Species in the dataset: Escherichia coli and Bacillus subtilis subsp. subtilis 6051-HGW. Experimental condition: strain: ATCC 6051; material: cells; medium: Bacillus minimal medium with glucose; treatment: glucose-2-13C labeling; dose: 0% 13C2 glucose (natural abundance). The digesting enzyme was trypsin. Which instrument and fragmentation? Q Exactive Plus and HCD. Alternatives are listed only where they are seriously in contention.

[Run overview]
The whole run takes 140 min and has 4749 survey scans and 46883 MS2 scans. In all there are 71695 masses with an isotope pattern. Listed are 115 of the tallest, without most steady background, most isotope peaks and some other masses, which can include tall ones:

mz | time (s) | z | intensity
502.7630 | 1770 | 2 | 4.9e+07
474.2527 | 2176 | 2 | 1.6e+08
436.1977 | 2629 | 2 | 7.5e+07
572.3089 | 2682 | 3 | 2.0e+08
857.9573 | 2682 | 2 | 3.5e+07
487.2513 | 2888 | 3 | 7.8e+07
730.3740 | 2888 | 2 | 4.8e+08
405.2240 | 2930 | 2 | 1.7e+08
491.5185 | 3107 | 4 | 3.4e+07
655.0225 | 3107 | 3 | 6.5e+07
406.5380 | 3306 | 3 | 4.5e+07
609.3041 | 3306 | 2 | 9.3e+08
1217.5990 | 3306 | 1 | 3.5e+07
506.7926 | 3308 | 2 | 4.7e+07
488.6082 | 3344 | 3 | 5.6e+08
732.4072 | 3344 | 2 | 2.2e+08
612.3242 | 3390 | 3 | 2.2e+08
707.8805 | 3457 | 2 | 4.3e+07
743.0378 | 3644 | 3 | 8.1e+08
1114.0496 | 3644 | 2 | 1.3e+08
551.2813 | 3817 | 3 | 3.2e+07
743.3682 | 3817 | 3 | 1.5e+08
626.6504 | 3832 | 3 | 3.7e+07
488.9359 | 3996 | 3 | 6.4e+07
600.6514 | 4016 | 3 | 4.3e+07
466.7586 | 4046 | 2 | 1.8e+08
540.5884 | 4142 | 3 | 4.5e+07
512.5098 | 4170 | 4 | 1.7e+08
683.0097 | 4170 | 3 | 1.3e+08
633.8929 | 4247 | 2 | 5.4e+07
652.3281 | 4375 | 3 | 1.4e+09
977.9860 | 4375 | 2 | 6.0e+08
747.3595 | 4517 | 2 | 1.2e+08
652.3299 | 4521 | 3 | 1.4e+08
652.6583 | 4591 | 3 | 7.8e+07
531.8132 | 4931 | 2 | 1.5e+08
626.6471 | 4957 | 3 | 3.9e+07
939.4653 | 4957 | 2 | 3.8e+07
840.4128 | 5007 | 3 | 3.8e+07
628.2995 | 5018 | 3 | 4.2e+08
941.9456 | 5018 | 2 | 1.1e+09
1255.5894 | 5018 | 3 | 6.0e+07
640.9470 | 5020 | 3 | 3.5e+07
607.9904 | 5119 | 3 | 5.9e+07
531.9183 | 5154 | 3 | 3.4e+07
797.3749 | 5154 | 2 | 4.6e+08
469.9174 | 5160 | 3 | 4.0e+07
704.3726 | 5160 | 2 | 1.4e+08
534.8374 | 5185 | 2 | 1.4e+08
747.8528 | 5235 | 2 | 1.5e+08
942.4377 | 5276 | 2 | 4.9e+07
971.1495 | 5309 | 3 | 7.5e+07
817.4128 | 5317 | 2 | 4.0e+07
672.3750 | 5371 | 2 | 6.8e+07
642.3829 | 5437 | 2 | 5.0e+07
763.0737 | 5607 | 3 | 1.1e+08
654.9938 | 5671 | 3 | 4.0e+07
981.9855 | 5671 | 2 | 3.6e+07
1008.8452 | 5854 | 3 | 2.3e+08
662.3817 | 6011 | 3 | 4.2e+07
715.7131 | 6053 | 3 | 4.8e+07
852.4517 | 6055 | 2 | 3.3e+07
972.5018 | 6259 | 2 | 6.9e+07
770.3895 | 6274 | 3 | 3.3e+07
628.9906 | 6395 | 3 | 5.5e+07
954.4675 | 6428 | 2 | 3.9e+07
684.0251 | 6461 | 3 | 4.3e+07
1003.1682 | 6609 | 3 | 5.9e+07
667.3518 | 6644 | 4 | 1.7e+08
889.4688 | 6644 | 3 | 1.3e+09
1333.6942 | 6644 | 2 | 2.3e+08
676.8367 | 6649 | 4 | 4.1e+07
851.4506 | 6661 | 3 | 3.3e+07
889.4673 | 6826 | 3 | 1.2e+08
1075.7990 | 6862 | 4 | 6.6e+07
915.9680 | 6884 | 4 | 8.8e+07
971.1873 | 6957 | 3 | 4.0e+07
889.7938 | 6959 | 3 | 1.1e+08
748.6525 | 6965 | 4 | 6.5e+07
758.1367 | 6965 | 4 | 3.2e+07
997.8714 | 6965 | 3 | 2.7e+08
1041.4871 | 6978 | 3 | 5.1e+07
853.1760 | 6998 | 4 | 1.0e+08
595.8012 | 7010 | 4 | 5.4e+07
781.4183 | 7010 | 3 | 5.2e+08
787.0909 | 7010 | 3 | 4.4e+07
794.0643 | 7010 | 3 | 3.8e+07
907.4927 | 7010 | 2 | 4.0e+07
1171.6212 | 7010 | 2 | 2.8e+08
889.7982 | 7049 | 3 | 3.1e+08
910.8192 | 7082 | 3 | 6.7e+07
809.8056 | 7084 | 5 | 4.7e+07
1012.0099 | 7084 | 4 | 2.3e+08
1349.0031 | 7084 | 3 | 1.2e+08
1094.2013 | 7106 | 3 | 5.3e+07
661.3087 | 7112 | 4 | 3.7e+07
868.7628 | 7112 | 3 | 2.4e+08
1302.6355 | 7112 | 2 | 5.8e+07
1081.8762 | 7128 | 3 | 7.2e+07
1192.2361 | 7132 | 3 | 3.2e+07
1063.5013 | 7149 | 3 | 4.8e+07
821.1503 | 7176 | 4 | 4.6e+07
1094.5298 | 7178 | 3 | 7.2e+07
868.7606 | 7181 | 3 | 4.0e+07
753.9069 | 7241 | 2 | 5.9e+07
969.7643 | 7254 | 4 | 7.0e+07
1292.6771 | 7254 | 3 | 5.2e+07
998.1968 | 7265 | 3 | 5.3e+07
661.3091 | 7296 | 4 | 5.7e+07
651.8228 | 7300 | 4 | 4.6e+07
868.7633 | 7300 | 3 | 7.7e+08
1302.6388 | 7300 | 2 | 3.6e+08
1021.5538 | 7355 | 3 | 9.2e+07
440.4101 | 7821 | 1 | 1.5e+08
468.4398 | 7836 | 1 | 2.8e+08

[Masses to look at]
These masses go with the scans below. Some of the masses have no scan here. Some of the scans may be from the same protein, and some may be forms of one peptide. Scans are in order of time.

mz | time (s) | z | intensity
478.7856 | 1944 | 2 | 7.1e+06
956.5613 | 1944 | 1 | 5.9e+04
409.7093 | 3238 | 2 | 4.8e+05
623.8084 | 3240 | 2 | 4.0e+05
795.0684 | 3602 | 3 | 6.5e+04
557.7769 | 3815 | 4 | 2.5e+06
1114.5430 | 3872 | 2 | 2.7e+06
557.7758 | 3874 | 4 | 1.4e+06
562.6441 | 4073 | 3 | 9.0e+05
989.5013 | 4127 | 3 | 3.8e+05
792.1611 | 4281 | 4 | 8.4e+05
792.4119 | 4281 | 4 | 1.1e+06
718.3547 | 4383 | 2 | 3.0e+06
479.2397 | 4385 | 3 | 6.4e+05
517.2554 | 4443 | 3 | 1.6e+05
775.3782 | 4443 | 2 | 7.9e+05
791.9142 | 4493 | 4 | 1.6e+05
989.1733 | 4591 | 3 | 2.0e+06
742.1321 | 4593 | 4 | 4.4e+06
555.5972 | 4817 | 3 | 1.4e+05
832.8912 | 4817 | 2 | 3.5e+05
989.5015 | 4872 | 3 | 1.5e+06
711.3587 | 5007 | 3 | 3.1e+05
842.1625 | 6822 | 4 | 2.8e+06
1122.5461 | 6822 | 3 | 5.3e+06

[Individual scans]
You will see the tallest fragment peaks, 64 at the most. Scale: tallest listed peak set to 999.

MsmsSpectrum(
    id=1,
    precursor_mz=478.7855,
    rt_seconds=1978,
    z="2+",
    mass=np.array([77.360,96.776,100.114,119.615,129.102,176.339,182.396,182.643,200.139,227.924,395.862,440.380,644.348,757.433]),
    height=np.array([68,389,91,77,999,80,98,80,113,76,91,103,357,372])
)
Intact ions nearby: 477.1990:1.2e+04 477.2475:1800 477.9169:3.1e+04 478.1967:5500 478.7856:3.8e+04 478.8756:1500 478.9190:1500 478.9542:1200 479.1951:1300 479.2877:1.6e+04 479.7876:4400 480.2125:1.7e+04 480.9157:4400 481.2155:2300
Fragment matches:
y6: 644.348
y7 +L: 757.433
b2 +AK: 200.139
Hits:
  AKLGAVQNR (confidence 0.90)
Protein: Flagellin (hag, P02968) (or a close relative)

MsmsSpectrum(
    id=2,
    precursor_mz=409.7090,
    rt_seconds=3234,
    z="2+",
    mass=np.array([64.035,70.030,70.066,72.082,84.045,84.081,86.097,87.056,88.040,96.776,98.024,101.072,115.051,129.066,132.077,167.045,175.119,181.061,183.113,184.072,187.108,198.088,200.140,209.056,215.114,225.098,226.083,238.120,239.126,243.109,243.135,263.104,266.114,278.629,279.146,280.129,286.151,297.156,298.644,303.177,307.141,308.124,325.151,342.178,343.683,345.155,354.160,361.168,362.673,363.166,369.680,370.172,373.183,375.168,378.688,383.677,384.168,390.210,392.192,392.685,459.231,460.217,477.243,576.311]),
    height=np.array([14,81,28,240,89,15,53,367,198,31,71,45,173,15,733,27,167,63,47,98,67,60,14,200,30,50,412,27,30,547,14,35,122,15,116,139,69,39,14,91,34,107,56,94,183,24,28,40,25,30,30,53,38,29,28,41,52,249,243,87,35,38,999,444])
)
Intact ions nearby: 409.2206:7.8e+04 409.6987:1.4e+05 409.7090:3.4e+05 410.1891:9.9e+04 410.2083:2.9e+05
Fragment matches:
y1 +R: 175.119
y2 +Q: 303.177
y3 +S: 390.210
y4 +S: 477.243
y4²⁺: 239.126
y5 +V: 576.311
b2 +NQ: 243.109
b3 +V: 342.178
y2-NH3: 286.151
y3-NH3: 373.183
y4-H2O: 459.231
y4-NH3: 460.217
y6-H2O²⁺: 343.683
b2-H2O: 225.098
b2-NH3: 226.083
b3-NH3: 325.151
a1: 87.056
a2: 215.114
VS internal: 187.108
immonium V: 72.082
immonium Q-NH3: 84.045
immonium Q: 101.072
Hits:
  NQVSSQR (confidence 0.99)
Protein: Flagellin (hag, P02968)

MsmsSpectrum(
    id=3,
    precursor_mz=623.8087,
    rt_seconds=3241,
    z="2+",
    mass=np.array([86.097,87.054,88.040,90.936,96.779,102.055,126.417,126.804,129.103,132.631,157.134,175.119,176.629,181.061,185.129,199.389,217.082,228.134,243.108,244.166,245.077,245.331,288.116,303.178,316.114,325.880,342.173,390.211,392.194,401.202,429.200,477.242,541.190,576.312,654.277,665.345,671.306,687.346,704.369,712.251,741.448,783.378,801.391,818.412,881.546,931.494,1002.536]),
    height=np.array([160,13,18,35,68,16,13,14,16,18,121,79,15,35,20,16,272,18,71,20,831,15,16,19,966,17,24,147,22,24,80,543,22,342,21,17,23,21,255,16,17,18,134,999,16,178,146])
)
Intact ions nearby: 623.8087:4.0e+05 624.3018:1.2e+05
Compared with scan 2, the neutral mass is about 428.20 Da heavier. The peaks in common include that scan's y1, y2, y3, y4 and y5. Moved by the same mass: scan 2's b2 to 671.306 (b6 here).
Fragment matches:
y1 +R: 175.119
y2 +Q: 303.178
y3 +S: 390.211
y4 +S: 477.242
y5 +V: 576.312
y6 +Q: 704.369
y7 +N: 818.412
y8 +I: 931.494
y9 +A: 1002.536
b2 +DE: 245.077
b3 +A: 316.114
b4 +I: 429.200
b6 +NQ: 671.306
y6-NH3: 687.346
y7-NH3: 801.391
b6-NH3: 654.277
a1: 88.040
a2: 217.082
a3: 288.116
a4: 401.202
AI-CO internal: 157.134
AI internal: 185.129
IN internal: 228.134
NQ internal: 243.108
immonium L/I: 86.097
immonium N: 87.054
immonium E: 102.055
Hits:
  DEAINQVSSQR (confidence 0.90)
Protein: Flagellin (hag, P02968)

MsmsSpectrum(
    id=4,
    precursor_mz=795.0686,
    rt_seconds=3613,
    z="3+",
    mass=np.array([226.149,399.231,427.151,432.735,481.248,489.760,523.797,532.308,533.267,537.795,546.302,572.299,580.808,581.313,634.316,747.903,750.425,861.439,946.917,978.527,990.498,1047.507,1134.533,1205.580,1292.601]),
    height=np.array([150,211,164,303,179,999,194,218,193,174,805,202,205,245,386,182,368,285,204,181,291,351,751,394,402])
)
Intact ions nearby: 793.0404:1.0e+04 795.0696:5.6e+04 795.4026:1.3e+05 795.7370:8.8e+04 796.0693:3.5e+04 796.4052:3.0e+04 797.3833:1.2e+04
Fragment matches:
y5: 533.267
y6 +T: 634.316
y8 +NL: 861.439
y9 +E: 990.498
y10 +G: 1047.507
y11 +S: 1134.533
y12 +A: 1205.580
y13 +S: 1292.601
b3 +RLE: 399.231
b6 +HTI: 750.425
b7²⁺ +N: 432.735
b8 +N: 978.527
b8²⁺: 489.760
b9²⁺ +L: 546.302
b8-NH3²⁺: 481.248
b9-NH3²⁺: 537.795
b10-H2O²⁺: 580.808
b10-NH3²⁺: 581.313
Hits:
  RLEHTINNLSASGENLTAAESR (confidence 0.99)
Protein: Flagellin (hag, P02968)

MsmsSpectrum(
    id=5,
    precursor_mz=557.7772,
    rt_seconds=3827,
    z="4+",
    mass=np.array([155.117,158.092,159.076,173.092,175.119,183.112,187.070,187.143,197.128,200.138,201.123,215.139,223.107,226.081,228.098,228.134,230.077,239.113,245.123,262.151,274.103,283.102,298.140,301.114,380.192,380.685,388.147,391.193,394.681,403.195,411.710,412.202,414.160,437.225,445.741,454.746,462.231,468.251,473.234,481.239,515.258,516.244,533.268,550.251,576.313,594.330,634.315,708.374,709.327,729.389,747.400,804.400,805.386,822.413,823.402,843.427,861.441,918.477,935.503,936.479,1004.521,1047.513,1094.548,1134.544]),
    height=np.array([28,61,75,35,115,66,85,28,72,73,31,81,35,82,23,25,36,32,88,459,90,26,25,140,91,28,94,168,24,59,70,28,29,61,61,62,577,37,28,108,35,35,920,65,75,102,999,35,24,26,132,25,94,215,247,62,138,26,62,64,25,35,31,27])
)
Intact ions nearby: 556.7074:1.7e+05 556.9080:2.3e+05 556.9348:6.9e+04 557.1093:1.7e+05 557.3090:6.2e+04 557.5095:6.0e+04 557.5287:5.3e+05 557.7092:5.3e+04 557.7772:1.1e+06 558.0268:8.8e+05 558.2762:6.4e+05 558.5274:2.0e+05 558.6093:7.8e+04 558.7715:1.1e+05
Fragment matches:
y1 +R: 175.119
y2 +S: 262.151
y3 +E: 391.193
y4 +A: 462.231
y5 +A: 533.268
y6 +T: 634.315
y7 +L: 747.400
y8 +N: 861.441
y10 +GE: 1047.513
y11 +S: 1134.544
b3 +LEH: 380.192
b4 +T: 481.239
b5 +I: 594.330
b6 +N: 708.374
b7 +N: 822.413
b7²⁺: 411.710
b8 +L: 935.503
b8²⁺: 468.251
y1-NH3: 158.092
y2-NH3: 245.123
y4-NH3²⁺: 223.107
y5-H2O: 515.258
y5-NH3: 516.244
y7-H2O: 729.389
y8-H2O: 843.427
b5-H2O: 576.313
b7-H2O: 804.400
b7-NH3: 805.386
b7-NH3²⁺: 403.195
b8-NH3: 918.477
b9-H2O: 1004.521
a2: 215.139
SA internal: 159.076
TA internal: 173.092
LS-H2O internal: 183.112
GE internal: 187.070
IN-CO internal: 200.138
LS internal: 201.123
IN internal: 228.134
HT internal: 239.113
SGE internal: 274.103
GEN-H2O internal: 283.102
GEN internal: 301.114
SGEN internal: 388.147
Hits:
  LEHTINNLSASGENLTAAESR via the M+1 peak (confidence 0.80)
Protein: Flagellin (hag, P02968), if the peptide is right

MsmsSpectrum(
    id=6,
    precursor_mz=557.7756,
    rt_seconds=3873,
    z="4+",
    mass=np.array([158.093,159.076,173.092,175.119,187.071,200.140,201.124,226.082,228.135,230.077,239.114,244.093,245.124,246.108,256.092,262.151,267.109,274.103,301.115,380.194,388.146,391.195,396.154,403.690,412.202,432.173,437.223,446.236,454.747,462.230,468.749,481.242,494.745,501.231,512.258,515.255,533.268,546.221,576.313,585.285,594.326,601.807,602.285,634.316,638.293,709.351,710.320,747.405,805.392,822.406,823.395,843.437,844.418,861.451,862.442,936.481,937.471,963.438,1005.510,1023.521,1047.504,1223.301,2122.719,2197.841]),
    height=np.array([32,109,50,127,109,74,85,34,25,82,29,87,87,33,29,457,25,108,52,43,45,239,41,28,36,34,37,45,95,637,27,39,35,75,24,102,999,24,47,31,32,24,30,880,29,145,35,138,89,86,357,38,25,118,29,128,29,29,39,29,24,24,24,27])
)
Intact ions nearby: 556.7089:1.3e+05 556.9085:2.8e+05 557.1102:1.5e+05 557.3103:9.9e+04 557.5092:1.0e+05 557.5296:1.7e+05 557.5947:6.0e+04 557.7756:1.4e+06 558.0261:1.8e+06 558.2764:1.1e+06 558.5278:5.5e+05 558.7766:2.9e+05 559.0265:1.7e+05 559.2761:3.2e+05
Against scan 4, the neutral mass is about 155.11 Da lighter. The peaks in common include that scan's y5, y6, y8 and y10. Shifted by that mass, divided by the ion's charge: that scan's b8²⁺ to 412.202 (b7²⁺ here), b9²⁺ to 468.749 (b8²⁺ here).
Fragment matches:
y1 +R: 175.119
y2 +S: 262.151
y3 +E: 391.195
y4 +A: 462.230
y5 +A: 533.268
y6 +T: 634.316
y7 +L: 747.405
y8 +N: 861.451
y10 +GE: 1047.504
b3 +LEH: 380.194
b4 +T: 481.242
b5 +I: 594.326
b6 +N(+0.98): 709.351
b7 +N: 823.395
b7²⁺: 412.202
b8 +L: 936.481
b8²⁺: 468.749
b9 +S: 1023.521
b9²⁺: 512.258
y1-NH3: 158.093
y2-NH3: 245.124
y5-H2O: 515.255
y8-H2O: 843.437
y8-NH3: 844.418
y13-NH3²⁺: 638.293
b5-H2O: 576.313
b7-H2O: 805.392
b7-NH3²⁺: 403.690
b9-H2O: 1005.510
SA internal: 159.076
TA internal: 173.092
GE internal: 187.071
NL-CO internal: 200.140
LS internal: 201.124
EN-H2O internal: 226.082
NL internal: 228.135
N(+0.98)N internal: 230.077
HT internal: 239.114
EN internal: 244.093
SAS internal: 246.108
SGE-H2O internal: 256.092
EH internal: 267.109
SGE internal: 274.103
GEN internal: 301.115
SGEN internal: 388.146
Hits:
  LEHTIN(+0.98)NLSASGENLTAAESR (confidence 0.95)
  LEHTINN(+0.98)LSASGENLTAAESR (confidence 0.05)
Protein: Flagellin (hag, P02968)

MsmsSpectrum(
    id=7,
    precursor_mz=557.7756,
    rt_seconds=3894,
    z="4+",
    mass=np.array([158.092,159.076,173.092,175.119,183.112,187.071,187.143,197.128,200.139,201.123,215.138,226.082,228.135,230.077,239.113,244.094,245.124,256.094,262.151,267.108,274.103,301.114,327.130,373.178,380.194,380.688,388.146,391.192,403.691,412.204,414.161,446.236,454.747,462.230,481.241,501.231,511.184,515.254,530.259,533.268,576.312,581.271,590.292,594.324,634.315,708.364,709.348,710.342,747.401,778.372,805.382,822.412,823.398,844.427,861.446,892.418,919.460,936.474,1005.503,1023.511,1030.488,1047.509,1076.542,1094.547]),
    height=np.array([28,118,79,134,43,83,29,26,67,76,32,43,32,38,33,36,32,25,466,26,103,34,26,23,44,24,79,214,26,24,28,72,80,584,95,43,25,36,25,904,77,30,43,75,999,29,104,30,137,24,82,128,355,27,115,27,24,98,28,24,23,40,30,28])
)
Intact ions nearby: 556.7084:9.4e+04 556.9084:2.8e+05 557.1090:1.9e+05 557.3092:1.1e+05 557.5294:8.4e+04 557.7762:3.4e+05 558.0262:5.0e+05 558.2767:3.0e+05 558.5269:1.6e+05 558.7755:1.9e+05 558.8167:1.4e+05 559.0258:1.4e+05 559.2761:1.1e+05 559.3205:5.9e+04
Same precursor as scan 6 and at about the same time. A modification may sit on another residue here, which would move the fragments between the two sites. Recurring here: scan 6's y2, y3, y4, y5, y6, y7, y8 and y10.
Fragment matches:
y1 +R: 175.119
y2 +S: 262.151
y3 +E: 391.192
y4 +A: 462.230
y5 +A: 533.268
y6 +T: 634.315
y7 +L: 747.401
y8 +N: 861.446
y10 +GE: 1047.509
b3 +LEH: 380.194
b4 +T: 481.241
b5 +I: 594.324
b6 +N: 708.364
b7 +N(+0.98): 823.398
b7²⁺: 412.204
b8 +L: 936.474
b9 +S: 1023.511
b10 +A: 1094.547
b18²⁺: 919.460
y1-NH3: 158.092
y2-NH3: 245.124
y3-H2O: 373.178
y5-H2O: 515.254
y10-NH3: 1030.488
b5-H2O: 576.312
b7-H2O: 805.382
b7-NH3²⁺: 403.691
b9-H2O: 1005.503
b10-H2O: 1076.542
a2: 215.138
SA internal: 159.076
TA internal: 173.092
LS-H2O internal: 183.112
GE internal: 187.071
IN-CO internal: 200.139
LS internal: 201.123
EN-H2O internal: 226.082
IN internal: 228.135
NN(+0.98) internal: 230.077
HT internal: 239.113
EN internal: 244.094
SGE-H2O internal: 256.094
EH internal: 267.108
SGE internal: 274.103
GEN internal: 301.114
SGEN internal: 388.146
Hits:
  LEHTINN(+0.98)LSASGENLTAAESR (confidence 0.65)
  LEHTIN(+0.98)NLSASGENLTAAESR (confidence 0.35)
Protein: Flagellin (hag, P02968)

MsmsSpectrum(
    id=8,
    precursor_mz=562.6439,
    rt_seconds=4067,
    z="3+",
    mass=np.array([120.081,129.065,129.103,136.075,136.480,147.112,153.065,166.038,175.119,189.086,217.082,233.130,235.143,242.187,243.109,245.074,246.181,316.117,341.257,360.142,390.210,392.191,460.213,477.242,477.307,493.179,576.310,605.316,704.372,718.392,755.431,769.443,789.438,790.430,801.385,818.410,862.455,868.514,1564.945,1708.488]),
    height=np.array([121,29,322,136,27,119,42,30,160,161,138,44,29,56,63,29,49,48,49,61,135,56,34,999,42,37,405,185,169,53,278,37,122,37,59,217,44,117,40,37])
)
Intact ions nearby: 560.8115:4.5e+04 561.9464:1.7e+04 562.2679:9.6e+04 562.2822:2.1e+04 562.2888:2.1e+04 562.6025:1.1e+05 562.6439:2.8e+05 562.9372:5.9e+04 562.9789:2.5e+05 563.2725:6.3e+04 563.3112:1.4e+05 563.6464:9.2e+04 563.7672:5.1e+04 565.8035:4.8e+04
Relative to scan 3, this peptide measures about 439.31 Da heavier. The peaks in common include scan 3's y1, y3, y4, y5, y6 and y7. Shifted by that mass: scan 3's b3 to 755.431 (b7 here), b4 to 868.514 (b8 here).
Fragment matches:
y1 +R: 175.119
y3 +SQ: 390.210
y4 +S: 477.242
y5 +V: 576.310
y6 +Q: 704.372
y7 +N: 818.410
b2 +LK: 242.187
b3 +V: 341.257
b7: 755.431
b8 +I: 868.514
y4-NH3: 460.213
y7-NH3: 801.385
NQ internal: 243.109
DEA internal: 316.117
Hits:
  LKVVDEAINQVSSQR (confidence 0.98)
Protein: Flagellin (hag, P02968)

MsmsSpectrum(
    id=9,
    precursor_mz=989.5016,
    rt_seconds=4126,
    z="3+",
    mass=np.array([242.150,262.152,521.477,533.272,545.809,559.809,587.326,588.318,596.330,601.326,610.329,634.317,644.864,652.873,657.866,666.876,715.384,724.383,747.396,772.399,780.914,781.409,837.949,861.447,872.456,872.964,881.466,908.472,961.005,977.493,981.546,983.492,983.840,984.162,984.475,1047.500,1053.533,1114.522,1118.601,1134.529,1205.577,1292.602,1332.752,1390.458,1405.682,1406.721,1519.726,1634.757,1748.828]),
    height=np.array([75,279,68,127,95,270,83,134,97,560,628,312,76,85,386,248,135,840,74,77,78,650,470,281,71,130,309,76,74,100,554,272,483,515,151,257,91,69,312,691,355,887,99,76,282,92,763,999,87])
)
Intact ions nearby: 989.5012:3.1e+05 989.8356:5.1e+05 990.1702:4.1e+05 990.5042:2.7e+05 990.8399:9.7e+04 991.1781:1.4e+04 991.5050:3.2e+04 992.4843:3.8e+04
Against scan 6, this peptide measures about 738.41 Da heavier. Shared peaks include scan 6's y2, y5, y6, y7, y8 and y10. Shifted by that mass, divided by the ion's charge: scan 6's b3 to 1118.601 (b10 here), b5 to 1332.752 (b12 here), b7²⁺ to 781.409 (b14²⁺ here), b8²⁺ to 837.949 (b15²⁺ here), b9²⁺ to 881.466 (b16²⁺ here).
Fragment matches:
y2 +SR: 262.152
y5 +AAE: 533.272
y6 +T: 634.317
y7 +L: 747.396
y8 +N: 861.447
y10 +GE: 1047.500
y11 +S: 1134.529
y12 +A: 1205.577
y13 +S: 1292.602
y14 +L: 1405.682
y15 +N: 1519.726
y16 +N(+0.98): 1634.757
y21²⁺: 1114.522
b3 +LGA: 242.150
b9: 981.546
b10 +H: 1118.601
b10²⁺: 559.809
b11²⁺ +T: 610.329
b12 +I: 1332.752
b12²⁺: 666.876
b13²⁺ +N(+0.98): 724.383
b14²⁺ +N: 781.409
b15²⁺ +L: 837.949
b16²⁺ +S: 881.466
b20²⁺: 1053.533
y19-H2O²⁺: 984.475
b11-H2O²⁺: 601.326
b12-H2O²⁺: 657.866
b13-H2O²⁺: 715.384
b14-H2O²⁺: 772.399
b16-H2O²⁺: 872.456
b16-NH3²⁺: 872.964
b17-NH3²⁺: 908.472
parent-H2O³⁺: 983.492
parent-NH3³⁺: 983.840
Hits:
  LGAVQNRLEHTIN(+0.98)NLSASGENLTAAESR (confidence 0.95)
Protein: Flagellin (hag, P02968)

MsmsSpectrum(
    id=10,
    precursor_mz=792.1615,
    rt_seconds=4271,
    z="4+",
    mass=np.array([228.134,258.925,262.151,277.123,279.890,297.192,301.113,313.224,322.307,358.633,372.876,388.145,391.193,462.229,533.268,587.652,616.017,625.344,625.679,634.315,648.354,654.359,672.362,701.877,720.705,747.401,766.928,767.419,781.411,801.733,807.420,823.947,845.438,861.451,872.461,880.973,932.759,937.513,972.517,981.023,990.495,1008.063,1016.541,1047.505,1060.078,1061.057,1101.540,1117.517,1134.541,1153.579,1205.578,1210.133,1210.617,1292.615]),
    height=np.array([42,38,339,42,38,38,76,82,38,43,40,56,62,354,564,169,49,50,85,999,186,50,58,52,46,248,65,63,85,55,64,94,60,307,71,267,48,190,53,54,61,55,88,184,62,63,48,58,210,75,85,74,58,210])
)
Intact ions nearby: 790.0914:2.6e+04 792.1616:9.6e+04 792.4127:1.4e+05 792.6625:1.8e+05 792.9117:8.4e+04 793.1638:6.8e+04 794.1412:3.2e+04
Compared with scan 9, this peptide measures about 199.13 Da heavier. Recurring here: that scan's y5, y6, y7, y8, y10, y11, y12 and y13. Shifted by that mass, divided by the ion's charge: scan 9's b13²⁺ to 823.947 (b15²⁺ here), b14²⁺ to 880.973 (b16²⁺ here), b15²⁺ to 937.513 (b17²⁺ here), b16²⁺ to 981.023 (b18²⁺ here).
Fragment matches:
y2 +SR: 262.151
y3 +E: 391.193
y4 +A: 462.229
y5 +A: 533.268
y6 +T: 634.315
y7 +L: 747.401
y8 +N: 861.451
y9 +E: 990.495
y10 +G: 1047.505
y11 +S: 1134.541
y12 +A: 1205.578
y13 +S: 1292.615
b3 +AKL: 313.224
b14²⁺: 766.928
b15²⁺ +N: 823.947
b16²⁺ +N: 880.973
b16³⁺: 587.652
b17²⁺ +L: 937.513
b17³⁺: 625.344
b18²⁺ +S: 981.023
b18³⁺: 654.359
b19²⁺ +A: 1016.541
b20²⁺ +S: 1060.078
b23²⁺ +GEN: 1210.133
y11-NH3: 1117.517
b13-NH3²⁺: 701.877
b16-NH3²⁺: 872.461
b18-NH3²⁺: 972.517
VQ internal: 228.134
GEN internal: 301.113
SGEN internal: 388.145
b17³⁺ 13C: 625.679
Hits:
  AKLGAVQN(+0.98)RLEHTINNLSASGENLTAAESR (confidence 0.80)
  AKLGAVQNRLEHTIN(+0.98)NLSASGENLTAAESR (confidence 0.10)
  AKLGAVQ(+0.98)NRLEHTINNLSASGENLTAAESR (confidence 0.05)
Protein: Flagellin (hag, P02968)

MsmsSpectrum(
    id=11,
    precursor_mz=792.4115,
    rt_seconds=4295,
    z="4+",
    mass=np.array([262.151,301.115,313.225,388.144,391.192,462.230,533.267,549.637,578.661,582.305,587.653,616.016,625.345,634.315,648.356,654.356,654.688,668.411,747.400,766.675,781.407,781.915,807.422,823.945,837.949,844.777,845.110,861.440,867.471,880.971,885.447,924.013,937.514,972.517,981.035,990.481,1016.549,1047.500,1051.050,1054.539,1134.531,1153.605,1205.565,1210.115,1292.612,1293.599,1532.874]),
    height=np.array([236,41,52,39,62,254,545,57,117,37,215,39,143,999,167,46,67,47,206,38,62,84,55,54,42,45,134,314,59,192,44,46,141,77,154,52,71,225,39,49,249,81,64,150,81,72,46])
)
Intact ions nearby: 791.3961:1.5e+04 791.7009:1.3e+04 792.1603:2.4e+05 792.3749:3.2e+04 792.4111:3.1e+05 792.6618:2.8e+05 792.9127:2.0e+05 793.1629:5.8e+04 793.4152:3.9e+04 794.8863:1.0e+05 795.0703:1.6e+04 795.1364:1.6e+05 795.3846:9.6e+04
Fragment matches:
y2 +SR: 262.151
y3 +E: 391.192
y4 +A: 462.230
y5 +A: 533.267
y6 +T: 634.315
y7 +L: 747.400
y8 +N: 861.440
y9 +E: 990.481
y10 +G: 1047.500
y11 +S: 1134.531
y12 +A: 1205.565
y13 +S: 1292.612
b3 +AKL: 313.225
b7: 668.411
b14: 1532.874
b15²⁺ +N: 823.945
b15³⁺: 549.637
b16²⁺ +N: 880.971
b16³⁺: 587.653
b17²⁺ +L: 937.514
b17³⁺: 625.345
b18²⁺ +S: 981.035
b18³⁺: 654.356
b19²⁺ +A: 1016.549
b23²⁺: 1210.115
b24³⁺ +L: 844.777
b18-NH3²⁺: 972.517
b20-H2O²⁺: 1051.050
GEN internal: 301.115
SGEN internal: 388.144
b18³⁺ 13C: 654.688
b24³⁺ 13C: 845.110
Hits:
  AKLGAVQN(+0.98)RLEHTINNLSASGENLTAAESR via the M+1 peak (confidence 0.50)
  AKLGAVQNRLEHTIN(+0.98)NLSASGENLTAAESR via the M+1 peak (confidence 0.30)
  AKLGAVQ(+0.98)NRLEHTINNLSASGENLTAAESR via the M+1 peak (confidence 0.05)
Protein: Flagellin (hag, P02968)

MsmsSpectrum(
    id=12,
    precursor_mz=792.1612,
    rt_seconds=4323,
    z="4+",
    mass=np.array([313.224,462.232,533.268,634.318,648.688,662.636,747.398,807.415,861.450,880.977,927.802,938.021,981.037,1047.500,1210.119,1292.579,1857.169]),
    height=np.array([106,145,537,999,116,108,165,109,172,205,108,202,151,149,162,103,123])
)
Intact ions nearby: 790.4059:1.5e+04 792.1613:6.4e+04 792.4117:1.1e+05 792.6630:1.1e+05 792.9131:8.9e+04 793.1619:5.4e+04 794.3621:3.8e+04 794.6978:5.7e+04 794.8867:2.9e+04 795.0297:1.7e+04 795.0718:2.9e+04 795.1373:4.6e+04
Fragment matches:
y4: 462.232
y5 +A: 533.268
y6 +T: 634.318
y7 +L: 747.398
y8 +N: 861.450
y10 +GE: 1047.500
b3 +AKL: 313.224
b16²⁺: 880.977
b18²⁺ +LS: 981.037
b23²⁺: 1210.119
Hits:
  AKLGAVQNRLEHTINN(+0.98)LSASGENLTAAESR (confidence 0.35)
  AKLGAVQN(+0.98)RLEHTINNLSASGENLTAAESR (confidence 0.30)
  AKLGAVQNRLEHTIN(+0.98)NLSASGENLTAAESR (confidence 0.25)
Protein: Flagellin (hag, P02968)

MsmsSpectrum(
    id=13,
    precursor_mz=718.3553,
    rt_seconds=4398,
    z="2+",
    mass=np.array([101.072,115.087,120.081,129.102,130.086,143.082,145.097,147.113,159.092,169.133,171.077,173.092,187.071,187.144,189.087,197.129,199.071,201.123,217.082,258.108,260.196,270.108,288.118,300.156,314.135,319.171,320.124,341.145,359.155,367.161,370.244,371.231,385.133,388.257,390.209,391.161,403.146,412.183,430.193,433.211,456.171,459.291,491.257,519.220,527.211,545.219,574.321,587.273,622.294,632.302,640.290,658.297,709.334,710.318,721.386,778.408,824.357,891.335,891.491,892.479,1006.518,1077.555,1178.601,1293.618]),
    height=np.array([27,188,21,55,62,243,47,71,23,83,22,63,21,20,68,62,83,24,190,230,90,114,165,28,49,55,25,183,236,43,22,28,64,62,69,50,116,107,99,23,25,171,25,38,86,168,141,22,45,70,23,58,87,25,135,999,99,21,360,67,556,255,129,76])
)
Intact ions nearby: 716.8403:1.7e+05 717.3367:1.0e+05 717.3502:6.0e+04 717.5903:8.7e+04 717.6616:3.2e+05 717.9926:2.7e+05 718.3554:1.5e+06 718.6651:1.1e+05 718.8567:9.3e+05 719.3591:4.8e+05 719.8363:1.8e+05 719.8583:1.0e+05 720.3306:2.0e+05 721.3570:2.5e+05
Fragment matches:
y1 +K: 147.113
y2 +L: 260.196
y3 +Q: 388.257
y4 +A: 459.291
y5 +D: 574.321
y6 +F: 721.386
y7 +G: 778.408
y8 +I: 891.491
y9 +D: 1006.518
y10 +A: 1077.555
y11 +T: 1178.601
y12 +D: 1293.618
b2 +AA: 143.082
b3 +D: 258.108
b4 +T: 359.155
b5 +A: 430.193
b6 +D: 545.219
b7 +I: 658.297
y1-H2O: 129.102
y1-NH3: 130.086
y3-H2O: 370.244
y3-NH3: 371.231
b4-H2O: 341.145
b5-H2O: 412.183
b6-H2O: 527.211
b7-H2O: 640.290
a2: 115.087
TA-CO internal: 145.097
TA internal: 173.092
AD internal: 187.071
DT-CO internal: 189.087
DT-H2O internal: 199.071
DT internal: 217.082
ADT-H2O internal: 270.108
ADT internal: 288.118
ADI internal: 300.156
GFD internal: 320.124
GFDA internal: 391.161
DTAD internal: 403.146
immonium Q: 101.072
immonium F: 120.081
Hits:
  AADTADIGFDAQLK (confidence 0.99)
Protein: Flagellin (hag, P02968)

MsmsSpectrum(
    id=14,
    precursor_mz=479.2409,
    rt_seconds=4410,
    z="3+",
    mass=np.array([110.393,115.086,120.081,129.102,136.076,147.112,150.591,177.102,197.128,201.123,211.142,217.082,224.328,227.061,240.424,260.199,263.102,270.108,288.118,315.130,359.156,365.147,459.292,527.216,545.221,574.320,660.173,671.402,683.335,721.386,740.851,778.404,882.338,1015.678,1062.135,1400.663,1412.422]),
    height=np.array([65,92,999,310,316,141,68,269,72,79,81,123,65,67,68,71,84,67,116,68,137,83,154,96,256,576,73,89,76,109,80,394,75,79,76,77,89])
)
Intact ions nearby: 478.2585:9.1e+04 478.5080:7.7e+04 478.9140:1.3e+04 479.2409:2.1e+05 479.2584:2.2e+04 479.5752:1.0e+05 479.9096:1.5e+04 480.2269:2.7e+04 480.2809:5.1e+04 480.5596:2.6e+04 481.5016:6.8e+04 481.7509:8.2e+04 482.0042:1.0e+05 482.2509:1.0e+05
Same neutral mass as scan 13, in a different charge state and at about the same time. Recurring here: that scan's b4, b6, y1, y2, y4, y5, y6 and y7.
Fragment matches:
y1 +K: 147.112
y2 +L: 260.199
y4 +AQ: 459.292
y5 +D: 574.320
y6 +F: 721.386
y7 +G: 778.404
b4: 359.156
b6 +AD: 545.221
y1-H2O: 129.102
a2: 115.086
DT internal: 217.082
FD internal: 263.102
ADT-H2O internal: 270.108
ADT internal: 288.118
DAQ internal: 315.130
immonium F: 120.081
Hits:
  AADTADIGFDAQLK (confidence 0.99)
Protein: Flagellin (hag, P02968)

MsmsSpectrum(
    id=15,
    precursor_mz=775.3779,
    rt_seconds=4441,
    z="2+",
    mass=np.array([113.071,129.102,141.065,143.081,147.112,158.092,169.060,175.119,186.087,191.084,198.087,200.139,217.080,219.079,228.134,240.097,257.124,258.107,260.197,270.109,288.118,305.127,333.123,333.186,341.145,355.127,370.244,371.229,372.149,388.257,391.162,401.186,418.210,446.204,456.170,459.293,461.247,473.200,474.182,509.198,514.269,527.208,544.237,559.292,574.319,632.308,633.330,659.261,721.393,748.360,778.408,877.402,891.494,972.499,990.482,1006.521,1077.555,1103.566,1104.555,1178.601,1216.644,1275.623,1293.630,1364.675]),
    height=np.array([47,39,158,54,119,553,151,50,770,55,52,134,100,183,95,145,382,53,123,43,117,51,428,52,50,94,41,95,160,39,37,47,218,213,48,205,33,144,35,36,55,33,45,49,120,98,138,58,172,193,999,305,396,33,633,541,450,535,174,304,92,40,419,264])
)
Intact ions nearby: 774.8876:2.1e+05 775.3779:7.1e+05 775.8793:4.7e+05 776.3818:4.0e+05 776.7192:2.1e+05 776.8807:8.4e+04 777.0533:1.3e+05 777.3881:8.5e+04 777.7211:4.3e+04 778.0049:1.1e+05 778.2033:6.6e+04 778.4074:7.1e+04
Compared with scan 14, the neutral mass is about 114.04 Da heavier. The peaks in common include that scan's y1, y2, y4, y5, y6 and y7. Shifted by that mass: that scan's b4 to 473.200 (b5 here), b6 to 659.261 (b7 here).
Fragment matches:
y1 +K: 147.112
y2 +L: 260.197
y3 +Q: 388.257
y4 +A: 459.293
y5 +D: 574.319
y6 +F: 721.393
y7 +G: 778.408
y8 +I: 891.494
y9 +D: 1006.521
y10 +A: 1077.555
y11 +T: 1178.601
y12 +D: 1293.630
y13 +A: 1364.675
b2 +NA: 186.087
b3 +A: 257.124
b4 +D: 372.149
b5 +T: 473.200
b6 +A: 544.237
b7 +D: 659.261
y1-H2O: 129.102
y3-H2O: 370.244
y3-NH3: 371.229
y12-H2O: 1275.623
b2-NH3: 169.060
b3-NH3: 240.097
b4-NH3: 355.127
b5-NH3: 456.170
b6-NH3: 527.208
a2: 158.092
AA internal: 143.081
DT internal: 217.080
AAD internal: 258.107
ADT-H2O internal: 270.109
ADT internal: 288.118
GFDA internal: 391.162
Hits:
  NAADTADIGFDAQLK (confidence 0.99)
Protein: Flagellin (hag, P02968)

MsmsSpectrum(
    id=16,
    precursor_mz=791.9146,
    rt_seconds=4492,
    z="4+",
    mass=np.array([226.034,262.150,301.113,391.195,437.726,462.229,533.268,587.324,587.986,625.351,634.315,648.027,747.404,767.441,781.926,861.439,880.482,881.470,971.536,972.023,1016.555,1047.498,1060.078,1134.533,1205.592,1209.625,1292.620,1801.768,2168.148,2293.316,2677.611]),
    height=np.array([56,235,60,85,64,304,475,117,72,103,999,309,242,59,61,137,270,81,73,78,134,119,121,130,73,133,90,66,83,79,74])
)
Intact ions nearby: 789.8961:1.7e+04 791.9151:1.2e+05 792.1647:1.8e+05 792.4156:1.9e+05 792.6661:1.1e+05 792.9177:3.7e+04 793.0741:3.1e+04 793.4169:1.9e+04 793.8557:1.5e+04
Relative to scan 4, this peptide measures about 781.45 Da heavier. The peaks in common include scan 4's y5, y6, y8, y10, y11, y12 and y13. Shifted by that mass, divided by the ion's charge: scan 4's b8²⁺ to 880.482 (b16²⁺ here).
Fragment matches:
y2 +SR: 262.150
y3 +E: 391.195
y4 +A: 462.229
y5 +A: 533.268
y6 +T: 634.315
y7 +L: 747.404
y8 +N: 861.439
y10 +GE: 1047.498
y11 +S: 1134.533
y12 +A: 1205.592
y13 +S: 1292.620
b16²⁺: 880.482
b16³⁺: 587.324
b23²⁺: 1209.625
b18-H2O²⁺: 971.536
b18-NH3²⁺: 972.023
GEN internal: 301.113
Hits:
  AKLGAVQNRLEHTINNLSASGENLTAAESR (confidence 0.90)
Protein: Flagellin (hag, P02968)

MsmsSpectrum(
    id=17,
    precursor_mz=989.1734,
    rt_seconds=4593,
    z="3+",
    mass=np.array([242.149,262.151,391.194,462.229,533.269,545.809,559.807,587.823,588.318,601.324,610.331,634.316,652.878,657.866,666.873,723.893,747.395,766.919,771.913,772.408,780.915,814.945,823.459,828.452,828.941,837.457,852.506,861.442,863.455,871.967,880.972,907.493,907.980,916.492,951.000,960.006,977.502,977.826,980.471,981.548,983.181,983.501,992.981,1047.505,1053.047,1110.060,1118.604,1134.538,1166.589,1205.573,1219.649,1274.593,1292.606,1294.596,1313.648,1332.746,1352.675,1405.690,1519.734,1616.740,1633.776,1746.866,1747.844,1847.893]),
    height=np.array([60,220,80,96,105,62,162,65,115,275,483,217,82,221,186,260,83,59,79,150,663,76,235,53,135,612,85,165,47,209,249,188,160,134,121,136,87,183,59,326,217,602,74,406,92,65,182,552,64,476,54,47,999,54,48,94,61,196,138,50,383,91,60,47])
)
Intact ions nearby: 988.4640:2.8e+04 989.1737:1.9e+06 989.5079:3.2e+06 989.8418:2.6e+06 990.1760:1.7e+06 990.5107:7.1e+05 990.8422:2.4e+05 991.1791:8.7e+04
Relative to scan 9, this peptide measures about 0.98 Da lighter. The peaks in common include that scan's y7, y8, y10, y11, y12, y13, y14 and y15. Moved by the same mass, divided by the ion's charge: that scan's b13²⁺ to 723.893, b14²⁺ to 780.915, b15²⁺ to 837.457, b16²⁺ to 880.972, b20²⁺ to 1053.047.
Fragment matches:
y2 +SR: 262.151
y3 +E: 391.194
y4 +A: 462.229
y5 +A: 533.269
y6 +T: 634.316
y7 +L: 747.395
y8 +N: 861.442
y10 +GE: 1047.505
y11 +S: 1134.538
y12 +A: 1205.573
y13 +S: 1292.606
y14 +L: 1405.690
y15 +N: 1519.734
y16 +N: 1633.776
y17 +I: 1746.866
y18 +T: 1847.893
y19²⁺ +H: 992.981
b3 +LGA: 242.149
b8: 852.506
b9 +E: 981.548
b10 +H: 1118.604
b10²⁺: 559.807
b11 +T: 1219.649
b11²⁺: 610.331
b12 +I: 1332.746
b12²⁺: 666.873
b13²⁺ +N: 723.893
b14²⁺ +N: 780.915
b15²⁺ +L: 837.457
b16²⁺ +S: 880.972
b17²⁺ +A: 916.492
b18²⁺ +S: 960.006
b20²⁺ +GE: 1053.047
b21²⁺ +N: 1110.060
b26²⁺: 1352.675
y13-H2O: 1274.593
y16-NH3: 1616.740
b11-H2O²⁺: 601.324
b12-H2O²⁺: 657.866
b14-H2O²⁺: 771.913
b14-NH3²⁺: 772.408
b15-H2O²⁺: 828.452
b15-NH3²⁺: 828.941
b16-H2O²⁺: 871.967
b17-H2O²⁺: 907.493
b17-NH3²⁺: 907.980
b18-H2O²⁺: 951.000
parent-NH3³⁺: 983.501
Hits:
  LGAVQNRLEHTINNLSASGENLTAAESR (confidence 0.99)
Protein: Flagellin (hag, P02968)

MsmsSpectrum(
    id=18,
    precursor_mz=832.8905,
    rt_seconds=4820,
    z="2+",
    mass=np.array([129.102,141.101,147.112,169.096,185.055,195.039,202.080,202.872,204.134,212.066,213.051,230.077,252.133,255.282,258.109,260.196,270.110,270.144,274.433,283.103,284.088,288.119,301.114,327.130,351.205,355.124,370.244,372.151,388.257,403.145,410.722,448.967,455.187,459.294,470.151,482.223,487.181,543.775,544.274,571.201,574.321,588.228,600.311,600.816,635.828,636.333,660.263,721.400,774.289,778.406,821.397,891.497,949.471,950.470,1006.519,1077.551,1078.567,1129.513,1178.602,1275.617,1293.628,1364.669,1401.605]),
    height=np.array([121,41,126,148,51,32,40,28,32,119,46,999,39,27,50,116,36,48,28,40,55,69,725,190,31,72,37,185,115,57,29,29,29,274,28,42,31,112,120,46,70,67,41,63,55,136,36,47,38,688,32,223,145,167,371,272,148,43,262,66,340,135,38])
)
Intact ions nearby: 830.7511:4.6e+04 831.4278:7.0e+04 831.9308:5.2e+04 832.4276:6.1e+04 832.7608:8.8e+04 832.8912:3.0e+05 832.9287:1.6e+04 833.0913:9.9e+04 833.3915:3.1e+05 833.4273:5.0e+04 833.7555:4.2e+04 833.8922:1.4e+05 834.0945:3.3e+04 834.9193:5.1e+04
Relative to scan 15, the neutral mass is about 115.03 Da heavier. Shared peaks include scan 15's y6, y7, y8, y9, y10, y11, y12 and y13. Shifted by that mass: that scan's b2 to 301.114 (b3 here), b3 to 372.151 (b4 here), b4 to 487.181 (b5 here), b5 to 588.228 (b6 here), b7 to 774.289 (b8 here).
Fragment matches:
y1 +K: 147.112
y2 +L: 260.196
y3 +Q: 388.257
y4 +A: 459.294
y5 +D: 574.321
y6 +F: 721.400
y7 +G: 778.406
y8 +I: 891.497
y9 +D: 1006.519
y10 +A: 1077.551
y11 +T: 1178.602
y12 +D: 1293.628
y13 +A: 1364.669
b2 +DN: 230.077
b3 +A: 301.114
b4 +A: 372.151
b5 +D: 487.181
b6 +T: 588.228
b8 +AD: 774.289
y1-H2O: 129.102
y3-H2O: 370.244
y12-H2O: 1275.617
b2-H2O: 212.066
b2-NH3: 213.051
b3-H2O: 283.103
b3-NH3: 284.088
b4-NH3: 355.124
b5-NH3: 470.151
b6-NH3: 571.201
a2: 202.080
AAD internal: 258.109
ADT-H2O internal: 270.110
ADT internal: 288.119
DTAD internal: 403.145
Hits:
  DNAADTADIGFDAQLK (confidence 0.99)
Protein: Flagellin (hag, P02968)

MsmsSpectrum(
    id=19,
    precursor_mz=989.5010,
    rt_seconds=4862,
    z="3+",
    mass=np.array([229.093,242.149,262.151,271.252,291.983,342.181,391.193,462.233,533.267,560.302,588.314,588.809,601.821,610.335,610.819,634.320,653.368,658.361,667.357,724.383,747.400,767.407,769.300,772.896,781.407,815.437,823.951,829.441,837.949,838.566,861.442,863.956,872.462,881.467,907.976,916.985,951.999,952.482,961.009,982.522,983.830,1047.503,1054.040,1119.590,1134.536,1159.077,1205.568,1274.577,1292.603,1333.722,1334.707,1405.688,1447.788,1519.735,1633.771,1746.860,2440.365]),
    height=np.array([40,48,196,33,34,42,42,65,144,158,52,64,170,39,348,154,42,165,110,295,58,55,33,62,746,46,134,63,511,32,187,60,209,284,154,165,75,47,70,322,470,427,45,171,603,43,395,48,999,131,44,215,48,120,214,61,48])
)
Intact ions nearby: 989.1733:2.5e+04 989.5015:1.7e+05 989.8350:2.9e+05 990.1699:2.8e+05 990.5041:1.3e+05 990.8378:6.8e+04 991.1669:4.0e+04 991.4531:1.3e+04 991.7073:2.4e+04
The same precursor as scan 9, but 12 min later. A modification may sit on another residue here, which would move the fragments between the two sites. The peaks in common include scan 9's y7, y8, y10, y11, y12, y13, y14 and y15.
Fragment matches:
y2 +SR: 262.151
y3 +E: 391.193
y4 +A: 462.233
y5 +A: 533.267
y6 +T: 634.320
y7 +L: 747.400
y8 +N: 861.442
y10 +GE: 1047.503
y11 +S: 1134.536
y12 +A: 1205.568
y13 +S: 1292.603
y14 +L: 1405.688
y15 +N: 1519.735
y16 +N: 1633.771
y17 +I: 1746.860
b3 +LGA: 242.149
b9: 982.522
b10 +H: 1119.590
b10²⁺: 560.302
b11²⁺ +T: 610.819
b12 +I: 1333.722
b12²⁺: 667.357
b13²⁺ +N: 724.383
b14²⁺ +N: 781.407
b15²⁺ +L: 837.949
b16²⁺ +S: 881.467
b17²⁺ +A: 916.985
b11-H2O²⁺: 601.821
b12-H2O²⁺: 658.361
b14-NH3²⁺: 772.896
b15-NH3²⁺: 829.441
b16-H2O²⁺: 872.462
b17-H2O²⁺: 907.976
parent-NH3³⁺: 983.830
NN internal: 229.093
Hits:
  LGAVQN(+0.98)RLEHTINNLSASGENLTAAESR (confidence 0.90)
  LGAVQ(+0.98)NRLEHTINNLSASGENLTAAESR (confidence 0.05)
Protein: Flagellin (hag, P02968)

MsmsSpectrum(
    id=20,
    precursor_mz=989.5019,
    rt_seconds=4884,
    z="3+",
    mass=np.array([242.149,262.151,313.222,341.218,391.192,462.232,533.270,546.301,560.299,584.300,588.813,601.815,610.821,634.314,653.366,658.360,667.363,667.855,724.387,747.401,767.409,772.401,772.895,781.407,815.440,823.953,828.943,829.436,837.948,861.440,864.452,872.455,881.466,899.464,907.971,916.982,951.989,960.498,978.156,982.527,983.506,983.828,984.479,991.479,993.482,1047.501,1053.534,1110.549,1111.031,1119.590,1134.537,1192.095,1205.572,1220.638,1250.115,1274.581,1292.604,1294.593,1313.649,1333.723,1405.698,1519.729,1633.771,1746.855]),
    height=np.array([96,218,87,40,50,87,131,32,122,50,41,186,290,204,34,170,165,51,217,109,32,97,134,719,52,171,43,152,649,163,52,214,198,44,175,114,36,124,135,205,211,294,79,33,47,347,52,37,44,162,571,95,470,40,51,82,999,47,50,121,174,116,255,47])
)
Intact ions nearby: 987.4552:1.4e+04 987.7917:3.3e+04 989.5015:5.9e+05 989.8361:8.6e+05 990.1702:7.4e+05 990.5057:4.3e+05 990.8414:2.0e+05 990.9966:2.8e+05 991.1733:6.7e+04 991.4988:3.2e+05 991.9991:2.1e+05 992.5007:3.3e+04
Same precursor as scan 9, but 13 min later. A modification may sit on another residue here, which would move the fragments between the two sites. The peaks in common include that scan's y7, y8, y10, y11, y12, y13, y14 and y15.
Fragment matches:
y2 +SR: 262.151
y3 +E: 391.192
y4 +A: 462.232
y5 +A: 533.270
y6 +T: 634.314
y7 +L: 747.401
y8 +N: 861.440
y10 +GE: 1047.501
y11 +S: 1134.537
y12 +A: 1205.572
y13 +S: 1292.604
y14 +L: 1405.698
y15 +N: 1519.729
y16 +N: 1633.771
y17 +I: 1746.855
y22²⁺: 1192.095
y24²⁺ +QN(+0.98): 1313.649
b3 +LGA: 242.149
b4 +V: 341.218
b6 +QN(+0.98): 584.300
b9 +RLE: 982.527
b10 +H: 1119.590
b10²⁺: 560.299
b11 +T: 1220.638
b11²⁺: 610.821
b12 +I: 1333.723
b12²⁺: 667.363
b13²⁺ +N: 724.387
b14²⁺ +N: 781.407
b15²⁺ +L: 837.948
b16²⁺ +S: 881.466
b17²⁺ +A: 916.982
b18²⁺ +S: 960.498
b20²⁺ +GE: 1053.534
b21²⁺ +N: 1110.549
y13-H2O: 1274.581
y19-NH3²⁺: 984.479
b11-H2O²⁺: 601.815
b12-H2O²⁺: 658.360
b14-H2O²⁺: 772.401
b14-NH3²⁺: 772.895
b15-H2O²⁺: 828.943
b15-NH3²⁺: 829.436
b16-H2O²⁺: 872.455
b17-H2O²⁺: 907.971
b18-NH3²⁺: 951.989
a4: 313.222
parent-H2O³⁺: 983.506
parent-NH3³⁺: 983.828
Hits:
  LGAVQN(+0.98)RLEHTINNLSASGENLTAAESR (confidence 0.95)
Protein: Flagellin (hag, P02968)

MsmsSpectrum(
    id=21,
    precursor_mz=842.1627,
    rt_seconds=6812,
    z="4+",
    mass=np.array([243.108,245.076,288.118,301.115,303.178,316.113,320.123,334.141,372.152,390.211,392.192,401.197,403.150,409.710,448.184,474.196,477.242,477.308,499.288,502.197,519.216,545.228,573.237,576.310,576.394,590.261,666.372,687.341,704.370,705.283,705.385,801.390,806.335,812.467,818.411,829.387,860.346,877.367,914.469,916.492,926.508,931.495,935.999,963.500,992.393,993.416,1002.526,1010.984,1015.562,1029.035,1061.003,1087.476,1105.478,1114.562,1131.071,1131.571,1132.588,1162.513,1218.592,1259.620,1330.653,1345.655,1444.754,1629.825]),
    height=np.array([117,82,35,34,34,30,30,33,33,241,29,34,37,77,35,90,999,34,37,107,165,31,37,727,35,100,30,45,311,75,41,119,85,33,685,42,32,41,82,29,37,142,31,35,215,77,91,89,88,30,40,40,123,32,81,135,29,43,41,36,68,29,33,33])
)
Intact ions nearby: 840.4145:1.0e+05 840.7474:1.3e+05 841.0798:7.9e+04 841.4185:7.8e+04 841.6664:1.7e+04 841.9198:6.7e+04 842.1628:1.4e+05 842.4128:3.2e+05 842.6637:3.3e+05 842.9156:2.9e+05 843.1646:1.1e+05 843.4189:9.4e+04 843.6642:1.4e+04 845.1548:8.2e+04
Compared with scan 8, the neutral mass is about 1679.71 Da heavier. Shared peaks include scan 8's y3, y4, y5, y6 and y7.
Fragment matches:
y2 +QR: 303.178
y3 +S: 390.211
y4 +S: 477.242
y5 +V: 576.310
y6 +Q: 704.370
y7 +N: 818.411
y7²⁺: 409.710
y8 +I: 931.495
y9 +A: 1002.526
y10 +E: 1131.571
y12 +VD: 1345.655
y13 +V: 1444.754
y16²⁺ +QLK(+57.02): 935.999
y18²⁺ +DA: 1029.035
y20²⁺ +GF: 1131.071
b3 +FAD: 334.141
b4 +N: 448.184
b5 +A: 519.216
b6 +A: 590.261
b7 +D: 705.283
b8 +T: 806.335
b9 +A: 877.367
b10 +D: 992.393
b11 +I: 1105.478
b12 +G: 1162.513
b19²⁺: 1010.984
y6-NH3: 687.341
y7-NH3: 801.390
y7-NH3²⁺: 401.197
y8-NH3: 914.469
y10-NH3: 1114.562
b5-NH3: 502.197
b6-NH3: 573.237
b9-NH3: 860.346
b11-H2O: 1087.476
NQ internal: 243.108
DE internal: 245.076
ADT internal: 288.118
ADN internal: 301.115
DEA internal: 316.113
GFD internal: 320.123
ADNA internal: 372.152
K(+57.02)VVD internal: 499.288
Hits:
  FADNAADTADIGFDAQLK(+57.02)VVDEAINQVSSQR (confidence 0.70)
Protein: Flagellin (hag, P02968), if the peptide is right

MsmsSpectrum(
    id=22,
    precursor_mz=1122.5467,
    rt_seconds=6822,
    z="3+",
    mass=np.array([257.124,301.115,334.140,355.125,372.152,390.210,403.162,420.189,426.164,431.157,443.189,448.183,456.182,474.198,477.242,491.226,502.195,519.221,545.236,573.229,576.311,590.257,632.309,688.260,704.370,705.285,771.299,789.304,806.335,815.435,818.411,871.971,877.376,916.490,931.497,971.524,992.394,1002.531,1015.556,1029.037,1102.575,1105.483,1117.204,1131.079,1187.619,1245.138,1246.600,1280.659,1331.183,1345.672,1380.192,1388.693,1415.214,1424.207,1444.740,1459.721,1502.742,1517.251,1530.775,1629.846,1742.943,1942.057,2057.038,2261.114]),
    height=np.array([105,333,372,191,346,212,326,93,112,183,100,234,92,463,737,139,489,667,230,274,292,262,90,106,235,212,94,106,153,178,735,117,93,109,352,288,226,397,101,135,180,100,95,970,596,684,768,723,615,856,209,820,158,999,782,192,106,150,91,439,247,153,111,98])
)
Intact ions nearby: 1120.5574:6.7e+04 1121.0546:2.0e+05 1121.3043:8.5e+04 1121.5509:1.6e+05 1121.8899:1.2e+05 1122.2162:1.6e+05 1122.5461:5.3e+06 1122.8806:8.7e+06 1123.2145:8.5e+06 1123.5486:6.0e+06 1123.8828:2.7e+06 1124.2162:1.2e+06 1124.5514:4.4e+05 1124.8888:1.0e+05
Compared with scan 8, the neutral mass is about 1679.71 Da heavier. Recurring here: scan 8's y3, y4, y5, y6 and y7.
Fragment matches:
y3 +SQR: 390.210
y4 +S: 477.242
y5 +V: 576.311
y6 +Q: 704.370
y7 +N: 818.411
y8 +I: 931.497
y9 +A: 1002.531
y11 +DE: 1246.600
y12 +V: 1345.672
y13 +V: 1444.740
y14 +K(+57.02): 1629.846
y14²⁺: 815.435
y15 +L: 1742.943
y15²⁺: 871.971
y17 +AQ: 1942.057
y17²⁺: 971.524
y18²⁺ +D: 1029.037
y19²⁺ +F: 1102.575
y20²⁺ +G: 1131.079
y21²⁺ +I: 1187.619
y22²⁺ +D: 1245.138
y23²⁺ +A: 1280.659
y24²⁺ +T: 1331.183
y25²⁺ +D: 1388.693
y26²⁺ +A: 1424.207
y27²⁺ +A: 1459.721
b3 +FAD: 334.140
b4 +N: 448.183
b5 +A: 519.221
b6 +A: 590.257
b7 +D: 705.285
b8 +T: 806.335
b9 +A: 877.376
b10 +D: 992.394
b11 +I: 1105.483
y25-NH3²⁺: 1380.192
y26-H2O²⁺: 1415.214
b4-NH3: 431.157
b5-NH3: 502.195
b6-NH3: 573.229
b7-NH3: 688.260
b8-NH3: 789.304
a4: 420.189
a5: 491.226
NAA internal: 257.124
ADN internal: 301.115
ADNA internal: 372.152
Hits:
  FADNAADTADIGFDAQLK(+57.02)VVDEAINQVSSQR (confidence 0.90)
Protein: Flagellin (hag, P02968)

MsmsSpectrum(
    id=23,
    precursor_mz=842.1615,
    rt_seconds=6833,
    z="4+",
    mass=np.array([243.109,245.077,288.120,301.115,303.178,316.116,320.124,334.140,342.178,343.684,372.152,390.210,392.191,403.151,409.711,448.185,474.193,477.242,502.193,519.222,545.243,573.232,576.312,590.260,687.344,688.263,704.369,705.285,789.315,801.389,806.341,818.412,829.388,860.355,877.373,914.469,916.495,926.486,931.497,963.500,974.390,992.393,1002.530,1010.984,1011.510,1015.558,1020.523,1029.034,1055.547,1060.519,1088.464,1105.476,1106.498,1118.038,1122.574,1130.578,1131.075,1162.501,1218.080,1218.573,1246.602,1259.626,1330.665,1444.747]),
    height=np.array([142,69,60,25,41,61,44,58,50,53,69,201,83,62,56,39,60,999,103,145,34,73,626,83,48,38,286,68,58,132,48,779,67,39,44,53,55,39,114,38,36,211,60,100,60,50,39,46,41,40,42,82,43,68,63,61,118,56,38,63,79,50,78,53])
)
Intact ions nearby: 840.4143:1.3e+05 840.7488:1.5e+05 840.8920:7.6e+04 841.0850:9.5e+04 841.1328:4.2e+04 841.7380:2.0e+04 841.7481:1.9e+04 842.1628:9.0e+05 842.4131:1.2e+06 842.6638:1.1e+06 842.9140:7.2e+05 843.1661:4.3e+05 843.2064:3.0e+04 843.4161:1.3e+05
The same neutral mass as scan 22, at another charge and at about the same time. The peaks in common include that scan's y6, y7, y8, y9, y11, y13, y18²⁺ and y20²⁺.
Fragment matches:
y2 +QR: 303.178
y3 +S: 390.210
y4 +S: 477.242
y5 +V: 576.312
y6 +Q: 704.369
y7 +N: 818.412
y7²⁺: 409.711
y8 +I: 931.497
y9 +A: 1002.530
y11 +DE: 1246.602
y13 +VV: 1444.747
y18²⁺: 1029.034
y20²⁺ +GF: 1131.075
y28³⁺: 1011.510
b3 +FAD: 334.140
b4 +N: 448.185
b5 +A: 519.222
b6 +A: 590.260
b7 +D: 705.285
b8 +T: 806.341
b9 +A: 877.373
b10 +D: 992.393
b11 +I: 1105.476
b12 +G: 1162.501
b19²⁺: 1010.984
b20²⁺ +V: 1060.519
b21²⁺ +D: 1118.038
b23²⁺ +EA: 1218.080
y6-NH3: 687.344
y6-H2O²⁺: 343.684
y7-NH3: 801.389
y8-NH3: 914.469
y18-NH3²⁺: 1020.523
y20-NH3²⁺: 1122.574
b5-NH3: 502.193
b6-NH3: 573.232
b7-NH3: 688.263
b8-NH3: 789.315
b9-NH3: 860.355
b10-H2O: 974.390
b11-NH3: 1088.464
NQ internal: 243.109
DE internal: 245.077
ADT internal: 288.120
ADN internal: 301.115
DEA internal: 316.116
GFD internal: 320.124
NQV internal: 342.178
ADNA internal: 372.152
b23²⁺ 13C: 1218.573
Hits:
  FADNAADTADIGFDAQLK(+57.02)VVDEAINQVSSQR (confidence 0.65)
  FADNAADTADIGFD(+57.02)AQLKVVDEAINQVSSQR (confidence 0.05)
Protein: Flagellin (hag, P02968), if the peptide is right

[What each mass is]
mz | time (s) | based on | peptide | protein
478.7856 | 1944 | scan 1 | AKLGAVQNR | hag (or a close relative)
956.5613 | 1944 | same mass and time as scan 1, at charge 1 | AKLGAVQNR | hag (or a close relative)
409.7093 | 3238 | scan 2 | NQVSSQR | hag
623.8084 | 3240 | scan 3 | DEAINQVSSQR | hag
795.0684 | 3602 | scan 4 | RLEHTINNLSASGENLTAAESR | hag
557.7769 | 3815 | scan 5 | LEHTINNLSASGENLTAAESR via the M+1 peak (uncertain) | hag, if the peptide is right
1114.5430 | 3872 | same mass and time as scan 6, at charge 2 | LEHTIN(+0.98)NLSASGENLTAAESR (site uncertain) | hag
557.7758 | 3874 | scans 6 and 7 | LEHTIN(+0.98)NLSASGENLTAAESR (site uncertain) | hag
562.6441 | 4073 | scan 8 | LKVVDEAINQVSSQR | hag
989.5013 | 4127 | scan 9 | LGAVQNRLEHTIN(+0.98)NLSASGENLTAAESR | hag
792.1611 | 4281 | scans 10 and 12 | AKLGAVQN(+0.98)RLEHTINNLSASGENLTAAESR (site uncertain) | hag
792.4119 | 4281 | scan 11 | AKLGAVQN(+0.98)RLEHTINNLSASGENLTAAESR via the M+1 peak (uncertain) | hag
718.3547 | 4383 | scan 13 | AADTADIGFDAQLK | hag
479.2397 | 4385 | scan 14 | AADTADIGFDAQLK | hag
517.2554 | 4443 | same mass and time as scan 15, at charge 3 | NAADTADIGFDAQLK | hag
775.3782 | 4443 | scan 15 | NAADTADIGFDAQLK | hag
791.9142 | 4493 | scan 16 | AKLGAVQNRLEHTINNLSASGENLTAAESR | hag
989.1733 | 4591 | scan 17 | LGAVQNRLEHTINNLSASGENLTAAESR | hag
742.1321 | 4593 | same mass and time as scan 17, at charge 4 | LGAVQNRLEHTINNLSASGENLTAAESR | hag
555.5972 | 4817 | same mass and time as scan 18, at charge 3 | DNAADTADIGFDAQLK | hag
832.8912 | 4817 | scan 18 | DNAADTADIGFDAQLK | hag
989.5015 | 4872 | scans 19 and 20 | LGAVQN(+0.98)RLEHTINNLSASGENLTAAESR | hag
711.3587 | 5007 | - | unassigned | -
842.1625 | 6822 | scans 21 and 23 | FADNAADTADIGFDAQLK(+57.02)VVDEAINQVSSQR (uncertain) | hag, if the peptide is right
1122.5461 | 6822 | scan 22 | FADNAADTADIGFDAQLK(+57.02)VVDEAINQVSSQR | hag

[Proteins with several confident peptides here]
- Scans 1, 2, 3, 4, 6, 7, 8, 9, 10, 11, 12, 13, 14, 15, 16, 17, 18, 19, 20 and 22: 12 peptides of Flagellin (hag, P02968). These scans cover residues 202-262 of its 304 residues. 1 of the peptides could also come from a close relative. Scans 5, 21 and 23 may belong here too.